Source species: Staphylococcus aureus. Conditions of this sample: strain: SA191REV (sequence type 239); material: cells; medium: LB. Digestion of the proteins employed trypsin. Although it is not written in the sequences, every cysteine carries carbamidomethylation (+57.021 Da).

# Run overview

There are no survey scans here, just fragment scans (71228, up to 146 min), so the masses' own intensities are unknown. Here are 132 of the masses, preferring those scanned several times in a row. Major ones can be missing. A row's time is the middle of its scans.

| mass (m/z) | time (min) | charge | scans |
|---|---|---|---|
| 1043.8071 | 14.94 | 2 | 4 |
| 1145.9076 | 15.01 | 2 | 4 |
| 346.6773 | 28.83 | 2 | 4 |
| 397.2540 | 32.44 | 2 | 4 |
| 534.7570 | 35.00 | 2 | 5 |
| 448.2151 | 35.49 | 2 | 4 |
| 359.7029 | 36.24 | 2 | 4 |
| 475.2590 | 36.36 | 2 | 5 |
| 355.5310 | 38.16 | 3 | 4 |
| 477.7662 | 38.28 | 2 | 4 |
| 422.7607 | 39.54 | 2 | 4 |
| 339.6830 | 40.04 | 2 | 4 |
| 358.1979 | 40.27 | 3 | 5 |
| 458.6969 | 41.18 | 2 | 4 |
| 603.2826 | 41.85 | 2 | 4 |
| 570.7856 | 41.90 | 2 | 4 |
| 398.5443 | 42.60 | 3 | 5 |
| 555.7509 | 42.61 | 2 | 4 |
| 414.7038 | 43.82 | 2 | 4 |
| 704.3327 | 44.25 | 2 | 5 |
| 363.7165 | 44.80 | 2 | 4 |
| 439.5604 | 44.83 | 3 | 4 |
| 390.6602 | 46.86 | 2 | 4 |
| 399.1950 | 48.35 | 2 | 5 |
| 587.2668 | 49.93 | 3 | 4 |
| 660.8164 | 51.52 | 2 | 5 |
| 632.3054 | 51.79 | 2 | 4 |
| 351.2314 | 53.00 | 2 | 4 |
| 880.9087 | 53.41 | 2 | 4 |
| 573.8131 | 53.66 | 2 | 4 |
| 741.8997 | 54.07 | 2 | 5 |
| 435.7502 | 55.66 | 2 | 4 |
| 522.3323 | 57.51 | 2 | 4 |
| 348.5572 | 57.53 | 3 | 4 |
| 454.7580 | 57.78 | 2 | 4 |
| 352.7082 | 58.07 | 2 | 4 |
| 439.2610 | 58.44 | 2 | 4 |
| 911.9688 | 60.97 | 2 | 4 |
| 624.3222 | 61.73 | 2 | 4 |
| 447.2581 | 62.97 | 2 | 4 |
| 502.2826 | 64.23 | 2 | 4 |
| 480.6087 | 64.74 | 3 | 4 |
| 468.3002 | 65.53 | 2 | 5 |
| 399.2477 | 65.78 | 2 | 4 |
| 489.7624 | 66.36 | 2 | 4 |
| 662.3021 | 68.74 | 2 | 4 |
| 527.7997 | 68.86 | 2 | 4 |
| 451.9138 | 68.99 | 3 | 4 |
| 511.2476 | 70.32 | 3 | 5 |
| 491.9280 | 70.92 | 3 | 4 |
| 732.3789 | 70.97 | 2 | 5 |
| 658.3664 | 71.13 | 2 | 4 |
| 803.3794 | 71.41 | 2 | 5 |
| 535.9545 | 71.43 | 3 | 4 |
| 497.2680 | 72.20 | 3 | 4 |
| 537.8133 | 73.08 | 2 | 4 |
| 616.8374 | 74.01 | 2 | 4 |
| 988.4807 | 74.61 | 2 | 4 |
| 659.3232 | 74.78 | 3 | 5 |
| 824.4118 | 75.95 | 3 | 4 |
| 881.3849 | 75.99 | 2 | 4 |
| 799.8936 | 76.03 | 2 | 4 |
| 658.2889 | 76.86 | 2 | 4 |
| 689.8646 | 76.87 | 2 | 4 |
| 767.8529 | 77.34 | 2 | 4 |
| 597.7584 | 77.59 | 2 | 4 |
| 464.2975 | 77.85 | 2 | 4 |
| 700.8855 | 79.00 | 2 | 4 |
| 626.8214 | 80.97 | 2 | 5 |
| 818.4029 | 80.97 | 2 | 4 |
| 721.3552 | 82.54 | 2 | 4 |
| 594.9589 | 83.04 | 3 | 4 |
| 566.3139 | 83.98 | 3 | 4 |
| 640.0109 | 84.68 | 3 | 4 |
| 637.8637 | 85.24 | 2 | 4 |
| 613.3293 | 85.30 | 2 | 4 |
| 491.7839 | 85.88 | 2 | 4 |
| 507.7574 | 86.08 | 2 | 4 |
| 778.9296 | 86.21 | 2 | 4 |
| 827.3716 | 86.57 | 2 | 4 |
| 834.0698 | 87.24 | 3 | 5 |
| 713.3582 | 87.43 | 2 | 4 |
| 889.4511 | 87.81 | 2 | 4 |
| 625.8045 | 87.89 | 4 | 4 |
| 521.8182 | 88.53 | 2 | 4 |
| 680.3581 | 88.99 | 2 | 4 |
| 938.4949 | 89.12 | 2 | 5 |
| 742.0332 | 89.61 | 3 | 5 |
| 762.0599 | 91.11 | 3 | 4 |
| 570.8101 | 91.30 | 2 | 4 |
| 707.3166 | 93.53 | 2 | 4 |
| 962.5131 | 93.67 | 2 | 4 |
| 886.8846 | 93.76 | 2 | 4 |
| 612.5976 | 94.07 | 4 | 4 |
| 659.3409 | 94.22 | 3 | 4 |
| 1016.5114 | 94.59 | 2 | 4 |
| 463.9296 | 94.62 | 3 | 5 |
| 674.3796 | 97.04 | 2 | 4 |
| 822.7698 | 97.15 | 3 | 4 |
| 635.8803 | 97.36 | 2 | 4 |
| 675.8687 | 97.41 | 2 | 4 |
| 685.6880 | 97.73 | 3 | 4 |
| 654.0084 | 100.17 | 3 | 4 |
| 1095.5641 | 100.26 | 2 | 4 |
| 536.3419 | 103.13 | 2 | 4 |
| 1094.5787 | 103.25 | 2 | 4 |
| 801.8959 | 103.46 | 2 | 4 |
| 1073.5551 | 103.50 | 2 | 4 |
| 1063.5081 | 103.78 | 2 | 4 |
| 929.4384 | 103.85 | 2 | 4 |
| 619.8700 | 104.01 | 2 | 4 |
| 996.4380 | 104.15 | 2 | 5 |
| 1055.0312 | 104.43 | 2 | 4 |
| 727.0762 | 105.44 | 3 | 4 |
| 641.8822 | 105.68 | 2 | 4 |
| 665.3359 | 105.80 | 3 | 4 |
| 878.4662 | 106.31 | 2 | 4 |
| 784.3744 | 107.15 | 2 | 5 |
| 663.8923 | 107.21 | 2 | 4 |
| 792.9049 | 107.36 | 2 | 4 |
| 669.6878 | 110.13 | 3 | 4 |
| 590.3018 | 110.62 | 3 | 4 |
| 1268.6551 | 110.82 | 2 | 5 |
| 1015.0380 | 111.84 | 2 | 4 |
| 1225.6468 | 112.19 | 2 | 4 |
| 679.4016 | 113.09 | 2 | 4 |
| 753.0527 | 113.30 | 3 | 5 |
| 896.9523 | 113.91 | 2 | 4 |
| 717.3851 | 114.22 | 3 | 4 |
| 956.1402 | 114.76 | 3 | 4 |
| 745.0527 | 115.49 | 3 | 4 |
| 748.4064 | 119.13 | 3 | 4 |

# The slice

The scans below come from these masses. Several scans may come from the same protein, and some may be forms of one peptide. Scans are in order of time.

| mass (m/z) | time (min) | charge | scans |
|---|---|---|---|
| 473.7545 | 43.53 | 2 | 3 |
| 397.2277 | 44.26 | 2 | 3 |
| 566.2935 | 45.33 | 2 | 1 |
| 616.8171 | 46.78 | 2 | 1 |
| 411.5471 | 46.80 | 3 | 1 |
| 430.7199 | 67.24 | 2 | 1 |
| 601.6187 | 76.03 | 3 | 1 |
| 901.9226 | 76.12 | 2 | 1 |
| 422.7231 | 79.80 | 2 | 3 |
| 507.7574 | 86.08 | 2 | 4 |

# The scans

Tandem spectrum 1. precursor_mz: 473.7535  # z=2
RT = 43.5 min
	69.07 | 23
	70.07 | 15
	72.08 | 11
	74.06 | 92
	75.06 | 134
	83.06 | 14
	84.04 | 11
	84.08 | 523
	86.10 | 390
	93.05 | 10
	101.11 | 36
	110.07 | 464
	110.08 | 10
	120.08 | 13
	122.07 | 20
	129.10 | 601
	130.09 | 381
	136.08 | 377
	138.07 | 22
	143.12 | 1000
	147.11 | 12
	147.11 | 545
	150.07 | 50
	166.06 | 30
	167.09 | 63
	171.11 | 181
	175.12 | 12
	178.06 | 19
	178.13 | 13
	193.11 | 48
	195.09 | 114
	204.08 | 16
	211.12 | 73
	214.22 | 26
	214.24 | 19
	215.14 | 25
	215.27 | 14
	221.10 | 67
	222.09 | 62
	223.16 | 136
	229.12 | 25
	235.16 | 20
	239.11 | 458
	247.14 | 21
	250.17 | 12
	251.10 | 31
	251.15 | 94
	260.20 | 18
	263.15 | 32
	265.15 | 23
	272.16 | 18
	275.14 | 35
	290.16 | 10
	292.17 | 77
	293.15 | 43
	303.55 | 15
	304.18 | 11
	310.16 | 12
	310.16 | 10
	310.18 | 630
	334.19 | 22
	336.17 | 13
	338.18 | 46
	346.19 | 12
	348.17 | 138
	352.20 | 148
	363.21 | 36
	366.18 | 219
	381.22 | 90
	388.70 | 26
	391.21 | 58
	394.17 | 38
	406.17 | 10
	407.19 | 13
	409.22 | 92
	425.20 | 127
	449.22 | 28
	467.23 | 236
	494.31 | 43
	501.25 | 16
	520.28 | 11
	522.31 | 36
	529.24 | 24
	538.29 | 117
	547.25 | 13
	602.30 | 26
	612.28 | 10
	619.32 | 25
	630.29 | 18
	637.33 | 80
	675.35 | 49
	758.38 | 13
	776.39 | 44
Labelled peaks: 147.11 y1; 310.18 y2; 425.20 y3; 538.29 y4; 675.35 y5; 338.18 y5 2+; 776.39 y6; 388.70 y6 2+; 171.11 b2; 272.16 b3; 409.22 b4; 522.31 b5; 637.33 b6; 129.10 y1-H2O; 130.09 y1-NH3; 292.17 y2-H2O; 293.15 y2-NH3; 407.19 y3-H2O; 520.28 y4-H2O; 758.38 y6-H2O; 391.21 b4-H2O; 619.32 b6-H2O; 310.16 b6-H2O 2+; 143.12 a2; 381.22 a4; 494.31 a5; 211.12 TH-CO internal; 215.14 IT internal; 221.10 TH-H2O internal; 223.16 HI-CO internal; 229.12 ID internal; 239.11 TH internal; 251.15 HI internal; 334.19 ITH-H2O internal; 352.20 ITH internal; 366.18 HID internal; 467.23 THID internal; 529.24 HIDY internal; 74.06 imm(T); 84.08 imm(K-NH3); 86.10 imm(L/I); 101.11 imm(K); 110.07 imm(H); 136.08 imm(Y)
Proposed peptide: GITHIDYK
Probability: 0.99
Source protein: Small ribosomal subunit protein bS18 (rpsR, P66467)

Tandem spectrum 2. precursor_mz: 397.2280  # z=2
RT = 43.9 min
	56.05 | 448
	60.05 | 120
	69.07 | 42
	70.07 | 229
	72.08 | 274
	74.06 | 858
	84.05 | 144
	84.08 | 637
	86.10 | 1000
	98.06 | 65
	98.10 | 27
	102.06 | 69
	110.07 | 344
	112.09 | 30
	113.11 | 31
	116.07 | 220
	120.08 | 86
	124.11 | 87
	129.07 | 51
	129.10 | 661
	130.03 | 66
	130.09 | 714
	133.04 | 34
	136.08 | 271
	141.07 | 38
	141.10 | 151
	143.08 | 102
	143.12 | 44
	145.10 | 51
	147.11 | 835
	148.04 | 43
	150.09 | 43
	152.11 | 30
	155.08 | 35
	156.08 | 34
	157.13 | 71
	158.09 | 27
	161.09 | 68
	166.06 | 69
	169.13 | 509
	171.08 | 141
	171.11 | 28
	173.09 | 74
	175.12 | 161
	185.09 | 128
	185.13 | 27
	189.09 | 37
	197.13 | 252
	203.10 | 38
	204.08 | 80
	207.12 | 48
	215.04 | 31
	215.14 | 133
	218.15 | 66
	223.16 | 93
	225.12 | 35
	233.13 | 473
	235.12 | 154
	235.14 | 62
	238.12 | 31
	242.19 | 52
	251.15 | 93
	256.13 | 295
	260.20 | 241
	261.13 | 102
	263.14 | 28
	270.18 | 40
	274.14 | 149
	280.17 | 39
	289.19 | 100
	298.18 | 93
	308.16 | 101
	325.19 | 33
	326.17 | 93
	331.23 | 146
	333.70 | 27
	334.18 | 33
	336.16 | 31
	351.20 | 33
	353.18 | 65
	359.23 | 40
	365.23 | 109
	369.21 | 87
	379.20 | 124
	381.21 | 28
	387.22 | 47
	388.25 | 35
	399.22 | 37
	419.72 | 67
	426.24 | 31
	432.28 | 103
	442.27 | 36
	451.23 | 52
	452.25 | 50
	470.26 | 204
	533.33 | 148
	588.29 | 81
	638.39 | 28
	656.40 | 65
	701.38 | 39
Labelled peaks: 147.11 y1; 260.20 y2; 331.23 y3; 432.28 y4; 533.33 y5; 261.13 b2; 129.10 y1-H2O; 130.09 y1-NH3; 242.19 y2-H2O; 197.13 b2-CH4SO; 298.18 b3-CH4SO; 399.22 b4-CH4SO; 470.26 b5-CH4SO; 233.13 a2; 334.18 a3; 365.23 prec-CH4SO 2+; 256.13 TTA-H2O internal; 274.14 TTA internal; 387.22 LTTA internal; 74.06 imm(T); 84.08 imm(K-NH3); 86.10 imm(L/I)
Proposed peptide: M(+15.99)LTTAIK
Probability: 0.99
Source protein: Small ribosomal subunit protein bS18 (rpsR, P66467)

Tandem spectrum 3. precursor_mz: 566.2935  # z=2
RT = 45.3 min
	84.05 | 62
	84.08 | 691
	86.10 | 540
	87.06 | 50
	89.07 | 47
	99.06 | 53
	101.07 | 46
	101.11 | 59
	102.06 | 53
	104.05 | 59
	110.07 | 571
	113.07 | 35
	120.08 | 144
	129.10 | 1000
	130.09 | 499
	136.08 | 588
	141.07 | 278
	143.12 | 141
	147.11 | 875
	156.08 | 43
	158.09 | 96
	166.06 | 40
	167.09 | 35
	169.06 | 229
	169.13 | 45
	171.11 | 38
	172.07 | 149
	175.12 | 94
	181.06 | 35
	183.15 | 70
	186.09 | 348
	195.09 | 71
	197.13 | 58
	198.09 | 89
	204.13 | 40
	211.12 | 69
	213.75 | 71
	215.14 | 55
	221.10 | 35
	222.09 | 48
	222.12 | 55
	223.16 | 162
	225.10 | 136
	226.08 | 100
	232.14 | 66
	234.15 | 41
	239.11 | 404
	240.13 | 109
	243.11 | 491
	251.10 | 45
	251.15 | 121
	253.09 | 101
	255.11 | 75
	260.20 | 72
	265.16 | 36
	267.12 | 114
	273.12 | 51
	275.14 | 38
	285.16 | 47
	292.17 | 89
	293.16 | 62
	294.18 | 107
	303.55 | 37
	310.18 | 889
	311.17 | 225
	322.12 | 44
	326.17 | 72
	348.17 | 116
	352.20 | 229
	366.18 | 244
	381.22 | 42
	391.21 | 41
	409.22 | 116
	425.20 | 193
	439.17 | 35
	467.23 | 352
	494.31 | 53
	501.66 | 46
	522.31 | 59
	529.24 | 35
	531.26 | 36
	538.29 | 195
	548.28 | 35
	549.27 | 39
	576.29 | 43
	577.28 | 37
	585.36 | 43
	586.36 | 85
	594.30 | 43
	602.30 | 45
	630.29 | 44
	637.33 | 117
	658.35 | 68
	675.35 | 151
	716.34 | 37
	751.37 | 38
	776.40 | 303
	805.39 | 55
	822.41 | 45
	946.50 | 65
Compared with scan 1, the neutral mass is about 185.08 Da heavier. Shared peaks include that scan's y1, y2, y3, y4, y5 and y6. Shifted by that mass: that scan's b4 to 594.30 (b6 here), b6 to 822.41 (b8 here).
Labelled peaks: 147.11 y1; 310.18 y2; 425.20 y3; 538.29 y4; 675.35 y5; 776.40 y6; 946.50 y8; 186.09 b2; 243.11 b3; 594.30 b6; 822.41 b8; 129.10 y1-H2O; 130.09 y1-NH3; 292.17 y2-H2O; 169.06 b2-NH3; 225.10 b3-H2O; 226.08 b3-NH3; 576.29 b6-H2O; 577.28 b6-NH3; 805.39 b8-NH3; 158.09 a2; 143.12 GI-CO internal; 171.11 GI internal; 172.07 NG internal; 197.13 IT-H2O internal; 211.12 TH-CO internal; 215.14 IT internal; 221.10 TH-H2O internal; 223.16 HI-CO internal; 239.11 TH internal; 251.15 HI internal; 285.16 NGI internal; 352.20 ITH internal; 366.18 HID internal; 409.22 GITH internal; 467.23 THID internal; 529.24 HIDY internal; 84.08 imm(K-NH3); 86.10 imm(L/I); 87.06 imm(N); 101.11 imm(K); 110.07 imm(H); 136.08 imm(Y)
Proposed peptide: ANGITHIDYK
Probability: 0.99
Source protein: Small ribosomal subunit protein bS18 (rpsR, P66467)

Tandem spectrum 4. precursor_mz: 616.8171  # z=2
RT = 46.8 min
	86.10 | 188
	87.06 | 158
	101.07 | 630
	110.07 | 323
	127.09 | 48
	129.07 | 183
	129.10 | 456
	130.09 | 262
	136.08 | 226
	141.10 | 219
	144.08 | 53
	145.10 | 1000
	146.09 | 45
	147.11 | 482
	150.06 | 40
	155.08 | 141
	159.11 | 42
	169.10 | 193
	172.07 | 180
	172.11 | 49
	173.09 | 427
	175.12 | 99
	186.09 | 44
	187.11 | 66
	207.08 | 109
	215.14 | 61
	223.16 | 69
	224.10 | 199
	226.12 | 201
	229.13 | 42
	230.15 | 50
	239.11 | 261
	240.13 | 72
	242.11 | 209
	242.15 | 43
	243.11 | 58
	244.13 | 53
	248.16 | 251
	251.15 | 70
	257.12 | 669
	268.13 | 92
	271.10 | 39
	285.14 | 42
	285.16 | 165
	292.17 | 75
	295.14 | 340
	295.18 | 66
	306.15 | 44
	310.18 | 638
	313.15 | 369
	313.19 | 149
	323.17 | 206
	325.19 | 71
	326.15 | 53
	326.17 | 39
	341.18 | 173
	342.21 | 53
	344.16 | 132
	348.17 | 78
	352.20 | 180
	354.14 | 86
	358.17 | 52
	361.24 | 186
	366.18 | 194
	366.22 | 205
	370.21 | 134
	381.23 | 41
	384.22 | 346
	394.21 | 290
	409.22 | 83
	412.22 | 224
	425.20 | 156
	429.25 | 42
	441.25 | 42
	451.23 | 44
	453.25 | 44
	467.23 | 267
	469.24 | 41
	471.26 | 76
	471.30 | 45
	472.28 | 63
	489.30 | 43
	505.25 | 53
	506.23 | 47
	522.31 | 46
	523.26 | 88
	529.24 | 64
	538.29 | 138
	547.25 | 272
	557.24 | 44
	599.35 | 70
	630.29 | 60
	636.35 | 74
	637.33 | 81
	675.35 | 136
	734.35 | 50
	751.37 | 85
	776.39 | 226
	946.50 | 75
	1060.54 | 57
Against scan 3, this peptide measures about 101.05 Da heavier. Recurring here: that scan's y1, y2, y3, y4, y5, y6 and y8. Moved by the same mass: scan 3's b3 to 344.16 (b4 here).
Labelled peaks: 147.11 y1; 310.18 y2; 425.20 y3; 538.29 y4; 675.35 y5; 776.39 y6; 946.50 y8; 1060.54 y9; 173.09 b2; 344.16 b4; 129.10 y1-H2O; 130.09 y1-NH3; 292.17 y2-H2O; 155.08 b2-H2O; 326.15 b4-H2O; 145.10 a2; 243.11 ANG internal; 285.16 NGI internal; 352.20 ITH internal; 366.18 HID internal; 409.22 GITH internal; 467.23 THID internal; 529.24 HIDY internal; 86.10 imm(L/I); 87.06 imm(N); 110.07 imm(H); 136.08 imm(Y)
Proposed peptide: TANGITHIDYK
Probability: 0.99
Source protein: Small ribosomal subunit protein bS18 (rpsR, P66467)

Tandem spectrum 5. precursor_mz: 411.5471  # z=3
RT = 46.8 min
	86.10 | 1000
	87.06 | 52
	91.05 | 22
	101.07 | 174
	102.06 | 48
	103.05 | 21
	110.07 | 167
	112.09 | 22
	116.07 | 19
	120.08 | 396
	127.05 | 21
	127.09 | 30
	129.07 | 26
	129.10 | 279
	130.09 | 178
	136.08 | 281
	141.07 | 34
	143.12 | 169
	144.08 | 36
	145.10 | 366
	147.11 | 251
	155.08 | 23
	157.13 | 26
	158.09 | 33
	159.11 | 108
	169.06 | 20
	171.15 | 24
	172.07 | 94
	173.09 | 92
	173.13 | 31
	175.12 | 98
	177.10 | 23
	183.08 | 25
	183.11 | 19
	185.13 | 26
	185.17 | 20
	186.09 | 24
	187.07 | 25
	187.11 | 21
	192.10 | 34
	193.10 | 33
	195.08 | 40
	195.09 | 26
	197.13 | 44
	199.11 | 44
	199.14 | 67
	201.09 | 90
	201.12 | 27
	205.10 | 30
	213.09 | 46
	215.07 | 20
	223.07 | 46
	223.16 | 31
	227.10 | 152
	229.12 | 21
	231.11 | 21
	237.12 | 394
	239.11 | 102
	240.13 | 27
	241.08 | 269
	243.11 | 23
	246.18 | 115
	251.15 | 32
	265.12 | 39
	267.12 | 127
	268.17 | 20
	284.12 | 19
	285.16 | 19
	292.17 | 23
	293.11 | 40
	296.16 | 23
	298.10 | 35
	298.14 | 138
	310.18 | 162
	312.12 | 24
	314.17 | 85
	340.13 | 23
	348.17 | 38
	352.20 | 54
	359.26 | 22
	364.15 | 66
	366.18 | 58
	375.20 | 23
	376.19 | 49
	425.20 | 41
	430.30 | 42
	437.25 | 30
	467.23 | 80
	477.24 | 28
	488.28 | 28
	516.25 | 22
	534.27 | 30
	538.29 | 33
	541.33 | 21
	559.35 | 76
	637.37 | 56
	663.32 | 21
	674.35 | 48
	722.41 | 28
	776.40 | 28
Same neutral mass as scan 4, in a different charge state and at about the same time. Recurring here: scan 4's b2, y1, y2, y3, y4 and y6.
Labelled peaks: 147.11 y1; 310.18 y2; 425.20 y3; 538.29 y4; 776.40 y6; 173.09 b2; 129.10 y1-H2O; 130.09 y1-NH3; 292.17 y2-H2O; 155.08 b2-H2O; 145.10 a2; 243.11 ANG internal; 285.16 NGI internal; 352.20 ITH internal; 366.18 HID internal; 467.23 THID internal; 86.10 imm(L/I); 87.06 imm(N); 110.07 imm(H); 136.08 imm(Y)
Proposed peptide: TANGITHIDYK
Probability: 0.90
Source protein: Small ribosomal subunit protein bS18 (rpsR, P66467)

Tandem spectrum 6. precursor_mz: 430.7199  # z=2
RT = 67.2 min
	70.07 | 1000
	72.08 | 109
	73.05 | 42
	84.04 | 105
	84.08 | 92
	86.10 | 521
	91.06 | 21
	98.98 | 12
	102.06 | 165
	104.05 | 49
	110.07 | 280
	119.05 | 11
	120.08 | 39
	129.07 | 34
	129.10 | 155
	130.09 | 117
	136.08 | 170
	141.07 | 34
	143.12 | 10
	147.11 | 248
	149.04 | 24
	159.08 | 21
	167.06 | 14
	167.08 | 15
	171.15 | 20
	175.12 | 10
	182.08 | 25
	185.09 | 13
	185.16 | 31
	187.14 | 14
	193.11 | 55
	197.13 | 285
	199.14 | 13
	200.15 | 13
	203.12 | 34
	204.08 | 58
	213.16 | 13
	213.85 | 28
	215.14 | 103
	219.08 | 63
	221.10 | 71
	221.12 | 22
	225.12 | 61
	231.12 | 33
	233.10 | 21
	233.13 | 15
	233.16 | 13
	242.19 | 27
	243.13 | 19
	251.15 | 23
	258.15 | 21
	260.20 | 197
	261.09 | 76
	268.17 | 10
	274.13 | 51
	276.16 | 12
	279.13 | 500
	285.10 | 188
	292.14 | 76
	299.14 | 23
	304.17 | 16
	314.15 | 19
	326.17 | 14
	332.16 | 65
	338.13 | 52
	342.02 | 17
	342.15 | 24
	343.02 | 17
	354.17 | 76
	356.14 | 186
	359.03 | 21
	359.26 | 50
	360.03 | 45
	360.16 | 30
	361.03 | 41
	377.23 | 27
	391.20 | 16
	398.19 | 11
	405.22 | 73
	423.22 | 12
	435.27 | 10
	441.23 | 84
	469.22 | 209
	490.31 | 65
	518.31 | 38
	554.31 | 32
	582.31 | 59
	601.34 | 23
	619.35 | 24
Labelled peaks: 182.08 y1; 279.13 y2; 285.10 b2; 356.14 b3; 469.22 b4; 582.31 b5; 221.10 b2-CH4SO; 292.14 b3-CH4SO; 338.13 b3-H2O; 405.22 b4-CH4SO; 518.31 b5-CH4SO; 441.23 a4; 554.31 a5; 219.08 M(+15.99)A internal; 332.16 M(+15.99)AL internal; 70.07 imm(P); 86.10 imm(L/I); 104.05 imm(M); 110.07 imm(H); 136.08 imm(Y)
Proposed peptide: HM(+15.99)ALLPY
Probability: 0.95
Source protein: Small ribosomal subunit protein bS18 (rpsR, P66467)

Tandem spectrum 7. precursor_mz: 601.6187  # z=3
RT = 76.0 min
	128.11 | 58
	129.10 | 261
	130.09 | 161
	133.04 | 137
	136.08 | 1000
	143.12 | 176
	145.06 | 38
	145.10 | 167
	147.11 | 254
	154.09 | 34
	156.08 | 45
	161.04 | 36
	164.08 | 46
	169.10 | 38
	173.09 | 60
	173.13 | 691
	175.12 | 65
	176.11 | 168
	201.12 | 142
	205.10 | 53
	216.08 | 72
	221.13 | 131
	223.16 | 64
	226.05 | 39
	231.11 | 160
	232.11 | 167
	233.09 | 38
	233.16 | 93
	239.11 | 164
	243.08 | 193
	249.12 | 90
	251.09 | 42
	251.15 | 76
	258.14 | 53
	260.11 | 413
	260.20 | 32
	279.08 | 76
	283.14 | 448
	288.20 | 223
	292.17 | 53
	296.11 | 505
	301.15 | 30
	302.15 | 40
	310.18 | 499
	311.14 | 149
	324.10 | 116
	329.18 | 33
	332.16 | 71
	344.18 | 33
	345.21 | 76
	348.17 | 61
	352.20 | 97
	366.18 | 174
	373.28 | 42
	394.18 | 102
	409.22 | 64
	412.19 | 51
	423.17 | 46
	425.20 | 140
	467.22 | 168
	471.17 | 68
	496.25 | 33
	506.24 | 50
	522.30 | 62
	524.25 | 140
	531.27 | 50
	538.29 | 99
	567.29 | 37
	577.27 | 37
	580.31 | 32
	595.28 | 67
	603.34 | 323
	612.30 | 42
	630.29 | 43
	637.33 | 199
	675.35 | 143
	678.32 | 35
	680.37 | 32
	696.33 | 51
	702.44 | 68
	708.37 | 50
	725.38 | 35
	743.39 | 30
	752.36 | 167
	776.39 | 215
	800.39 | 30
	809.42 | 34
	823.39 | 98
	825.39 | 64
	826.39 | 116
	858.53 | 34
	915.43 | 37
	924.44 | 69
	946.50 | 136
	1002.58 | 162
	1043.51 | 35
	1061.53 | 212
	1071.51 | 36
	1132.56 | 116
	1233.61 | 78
Relative to scan 4, the neutral mass is about 570.21 Da heavier. The peaks in common include scan 4's y1, y2, y3, y4, y5, y6 and y8.
Labelled peaks: 147.11 y1; 310.18 y2; 425.20 y3; 538.29 y4; 675.35 y5; 776.39 y6; 946.50 y8; 1061.53 y9; 531.27 y9 2+; 1132.56 y10; 1233.61 y11; 260.11 b2; 423.17 b3; 129.10 y1-H2O; 130.09 y1-NH3; 292.17 y2-H2O; 1043.51 y9-H2O; 232.11 a2; 352.20 ITH internal; 366.18 HID internal; 394.18 YFT-H2O internal; 409.22 GITH internal; 412.19 YFT internal; 467.22 THID internal; 471.17 CYF internal; 133.04 imm(C(cam)); 136.08 imm(Y)
Proposed peptide: VCYFTAN(+0.98)GITHIDYK
Probability: 0.99
Source protein: Small ribosomal subunit protein bS18 (rpsR, P66467)

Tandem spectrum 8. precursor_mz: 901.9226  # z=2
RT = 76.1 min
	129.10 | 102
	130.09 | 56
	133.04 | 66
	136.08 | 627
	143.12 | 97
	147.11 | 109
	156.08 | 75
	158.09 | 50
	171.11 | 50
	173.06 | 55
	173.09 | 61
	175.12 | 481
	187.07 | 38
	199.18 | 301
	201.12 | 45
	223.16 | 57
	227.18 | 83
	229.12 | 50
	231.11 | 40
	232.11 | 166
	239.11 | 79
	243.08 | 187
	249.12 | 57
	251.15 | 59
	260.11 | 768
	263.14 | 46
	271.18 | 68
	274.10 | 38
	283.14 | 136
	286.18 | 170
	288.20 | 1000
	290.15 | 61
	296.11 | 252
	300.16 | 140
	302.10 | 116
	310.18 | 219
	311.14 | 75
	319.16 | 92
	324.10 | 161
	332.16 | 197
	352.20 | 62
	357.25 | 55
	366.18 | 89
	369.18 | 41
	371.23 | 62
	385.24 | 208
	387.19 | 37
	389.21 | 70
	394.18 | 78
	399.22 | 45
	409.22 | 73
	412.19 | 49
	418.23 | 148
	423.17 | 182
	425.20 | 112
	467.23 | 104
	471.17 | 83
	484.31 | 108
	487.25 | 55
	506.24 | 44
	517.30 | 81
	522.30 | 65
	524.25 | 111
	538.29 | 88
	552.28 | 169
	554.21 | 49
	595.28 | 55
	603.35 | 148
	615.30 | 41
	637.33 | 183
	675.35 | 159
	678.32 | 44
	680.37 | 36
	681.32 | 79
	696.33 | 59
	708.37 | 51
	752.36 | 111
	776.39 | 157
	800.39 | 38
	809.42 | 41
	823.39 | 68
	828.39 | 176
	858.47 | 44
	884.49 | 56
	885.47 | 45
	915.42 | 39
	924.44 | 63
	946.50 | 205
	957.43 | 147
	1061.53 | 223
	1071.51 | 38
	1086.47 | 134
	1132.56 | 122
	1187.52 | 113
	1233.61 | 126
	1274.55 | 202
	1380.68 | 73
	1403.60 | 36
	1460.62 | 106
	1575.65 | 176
Same neutral mass as scan 7, at another charge and at about the same time. Shared peaks include that scan's y3, y4, y5, y6, y8, y9, y10 and y11.
Labelled peaks: 147.11 y1; 310.18 y2; 425.20 y3; 538.29 y4; 675.35 y5; 776.39 y6; 946.50 y8; 1061.53 y9; 1132.56 y10; 1233.61 y11; 1380.68 y12; 260.11 b2; 423.17 b3; 129.10 y1-H2O; 130.09 y1-NH3; 681.32 b12-NH3 2+; 232.11 a2; 352.20 ITH internal; 366.18 HID internal; 387.19 N(+0.98)GIT internal; 394.18 YFT-H2O internal; 409.22 GITH internal; 412.19 YFT internal; 467.23 THID internal; 471.17 CYF internal; 133.04 imm(C(cam)); 136.08 imm(Y)
Proposed peptide: VCYFTAN(+0.98)GITHIDYK
Probability: 0.99
Source protein: Small ribosomal subunit protein bS18 (rpsR, P66467)

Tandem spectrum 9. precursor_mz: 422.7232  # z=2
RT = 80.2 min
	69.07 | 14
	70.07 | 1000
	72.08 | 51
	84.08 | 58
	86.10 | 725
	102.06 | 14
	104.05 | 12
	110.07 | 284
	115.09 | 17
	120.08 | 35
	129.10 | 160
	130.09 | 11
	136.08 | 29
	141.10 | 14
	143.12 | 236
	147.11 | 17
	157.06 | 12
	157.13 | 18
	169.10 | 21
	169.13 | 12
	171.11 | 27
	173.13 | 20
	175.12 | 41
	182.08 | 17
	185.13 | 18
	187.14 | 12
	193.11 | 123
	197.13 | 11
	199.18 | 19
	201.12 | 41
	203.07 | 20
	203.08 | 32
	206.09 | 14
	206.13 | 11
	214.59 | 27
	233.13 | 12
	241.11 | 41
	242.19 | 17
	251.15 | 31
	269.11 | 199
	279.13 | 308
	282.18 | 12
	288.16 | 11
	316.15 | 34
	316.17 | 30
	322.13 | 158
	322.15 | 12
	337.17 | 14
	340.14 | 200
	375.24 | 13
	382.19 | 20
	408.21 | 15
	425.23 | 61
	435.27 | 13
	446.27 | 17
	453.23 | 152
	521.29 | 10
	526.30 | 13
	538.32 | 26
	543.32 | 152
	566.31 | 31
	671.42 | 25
Against scan 6, the neutral mass is about 15.99 Da lighter. The peaks in common include scan 6's y1 and y2. Shifted by that mass: that scan's b2 to 269.11, b3 to 340.14, b4 to 453.23, b5 to 566.31.
Labelled peaks: 182.08 y1; 279.13 y2; 269.11 b2; 340.14 b3; 453.23 b4; 566.31 b5; 322.13 b3-H2O; 241.11 a2; 425.23 a4; 538.32 a5; 157.13 AL-CO internal; 185.13 AL internal; 203.08 MA internal; 316.17 MAL internal; 70.07 imm(P); 86.10 imm(L/I); 104.05 imm(M); 110.07 imm(H); 136.08 imm(Y)
Proposed peptide: HMALLPY
Probability: 0.85
Source protein: Small ribosomal subunit protein bS18 (rpsR, P66467)

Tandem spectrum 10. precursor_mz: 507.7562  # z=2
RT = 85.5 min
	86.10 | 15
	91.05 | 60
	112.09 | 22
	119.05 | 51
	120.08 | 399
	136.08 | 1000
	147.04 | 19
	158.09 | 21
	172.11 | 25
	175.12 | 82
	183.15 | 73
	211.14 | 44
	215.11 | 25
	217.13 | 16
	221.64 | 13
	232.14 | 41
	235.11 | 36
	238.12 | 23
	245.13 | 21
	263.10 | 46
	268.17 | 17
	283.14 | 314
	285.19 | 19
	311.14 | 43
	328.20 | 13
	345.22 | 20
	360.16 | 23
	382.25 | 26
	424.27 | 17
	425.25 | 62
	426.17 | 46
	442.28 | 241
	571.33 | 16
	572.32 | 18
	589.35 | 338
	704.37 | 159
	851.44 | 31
Labelled peaks: 175.12 y1; 232.14 y2; 345.22 y3; 589.35 y5; 704.37 y6; 311.14 b2; 426.17 b3; 158.09 y1-NH3; 215.11 y2-NH3; 328.20 y3-NH3; 572.32 y5-NH3; 283.14 a2; 360.16 DML internal; 86.10 imm(L/I); 112.09 imm(R-NH3); 120.08 imm(F); 136.08 imm(Y)
Proposed peptide: FYDMLLGR
Probability: 0.98
Source protein: Uncharacterized protein (CV021_10055, A0A7Z1N1G9)

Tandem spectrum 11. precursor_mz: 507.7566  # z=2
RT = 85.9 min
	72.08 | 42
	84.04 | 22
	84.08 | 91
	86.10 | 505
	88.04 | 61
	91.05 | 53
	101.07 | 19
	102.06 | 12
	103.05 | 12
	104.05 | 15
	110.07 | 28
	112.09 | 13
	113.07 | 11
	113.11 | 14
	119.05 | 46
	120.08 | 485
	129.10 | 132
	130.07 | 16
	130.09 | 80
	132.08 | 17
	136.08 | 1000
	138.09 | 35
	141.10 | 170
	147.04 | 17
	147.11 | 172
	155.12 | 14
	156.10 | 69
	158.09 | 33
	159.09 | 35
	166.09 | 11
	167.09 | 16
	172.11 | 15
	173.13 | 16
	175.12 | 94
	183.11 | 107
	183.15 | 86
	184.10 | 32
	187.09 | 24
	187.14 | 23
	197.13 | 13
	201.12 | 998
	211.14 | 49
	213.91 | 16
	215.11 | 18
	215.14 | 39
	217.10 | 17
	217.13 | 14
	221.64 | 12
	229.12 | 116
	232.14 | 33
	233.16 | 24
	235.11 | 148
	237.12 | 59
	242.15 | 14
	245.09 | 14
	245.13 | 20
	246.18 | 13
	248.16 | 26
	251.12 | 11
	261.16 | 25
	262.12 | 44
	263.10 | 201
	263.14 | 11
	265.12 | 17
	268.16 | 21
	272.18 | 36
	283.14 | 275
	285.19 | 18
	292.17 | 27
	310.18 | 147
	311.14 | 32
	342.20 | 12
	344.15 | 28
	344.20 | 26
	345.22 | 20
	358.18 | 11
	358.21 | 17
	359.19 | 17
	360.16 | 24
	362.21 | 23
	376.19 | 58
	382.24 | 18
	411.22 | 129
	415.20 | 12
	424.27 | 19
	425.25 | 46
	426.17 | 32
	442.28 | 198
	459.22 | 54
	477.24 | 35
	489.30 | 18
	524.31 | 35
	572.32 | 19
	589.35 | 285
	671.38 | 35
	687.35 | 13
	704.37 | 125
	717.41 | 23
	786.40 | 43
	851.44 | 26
The same precursor as scan 10 and at about the same time. Shared peaks include scan 10's b2, b3, y1, y2, y3, y5 and y6.
Labelled peaks: 175.12 y1; 232.14 y2; 345.22 y3; 589.35 y5; 704.37 y6; 311.14 b2; 426.17 b3; 158.09 y1-NH3; 215.11 y2-NH3; 572.32 y5-NH3; 687.35 y6-NH3; 283.14 a2; 86.10 imm(L/I); 88.04 imm(D); 104.05 imm(M); 112.09 imm(R-NH3); 120.08 imm(F); 136.08 imm(Y)
Proposed peptide: FYDMLLGR
Probability: 0.75
Alternative assignments: DLDFLTYK, 0.10
Source protein: Uncharacterized protein (CV021_10055, A0A7Z1N1G9), if the peptide is right

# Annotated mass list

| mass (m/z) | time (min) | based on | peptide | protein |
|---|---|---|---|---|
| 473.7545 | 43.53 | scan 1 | GITHIDYK | rpsR |
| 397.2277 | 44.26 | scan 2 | M(+15.99)LTTAIK | rpsR |
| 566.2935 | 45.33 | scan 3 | ANGITHIDYK | rpsR |
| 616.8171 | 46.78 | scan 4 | TANGITHIDYK | rpsR |
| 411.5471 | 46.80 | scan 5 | TANGITHIDYK | rpsR |
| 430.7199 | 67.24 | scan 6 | HM(+15.99)ALLPY | rpsR |
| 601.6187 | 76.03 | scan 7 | VCYFTAN(+0.98)GITHIDYK | rpsR |
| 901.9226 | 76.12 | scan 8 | VCYFTAN(+0.98)GITHIDYK | rpsR |
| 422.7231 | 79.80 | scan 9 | HMALLPY | rpsR |
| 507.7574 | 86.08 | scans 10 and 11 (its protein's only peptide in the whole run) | FYDMLLGR | Uncharacterized protein (A0A7Z1N1G9) (rests on one peptide) |

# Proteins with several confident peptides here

- Scans 1, 2, 3, 4, 5, 6, 7, 8 and 9: 6 peptides of Small ribosomal subunit protein bS18 (rpsR, P66467). These scans cover residues 15-29, 59-65 and 69-75 of its 80 residues.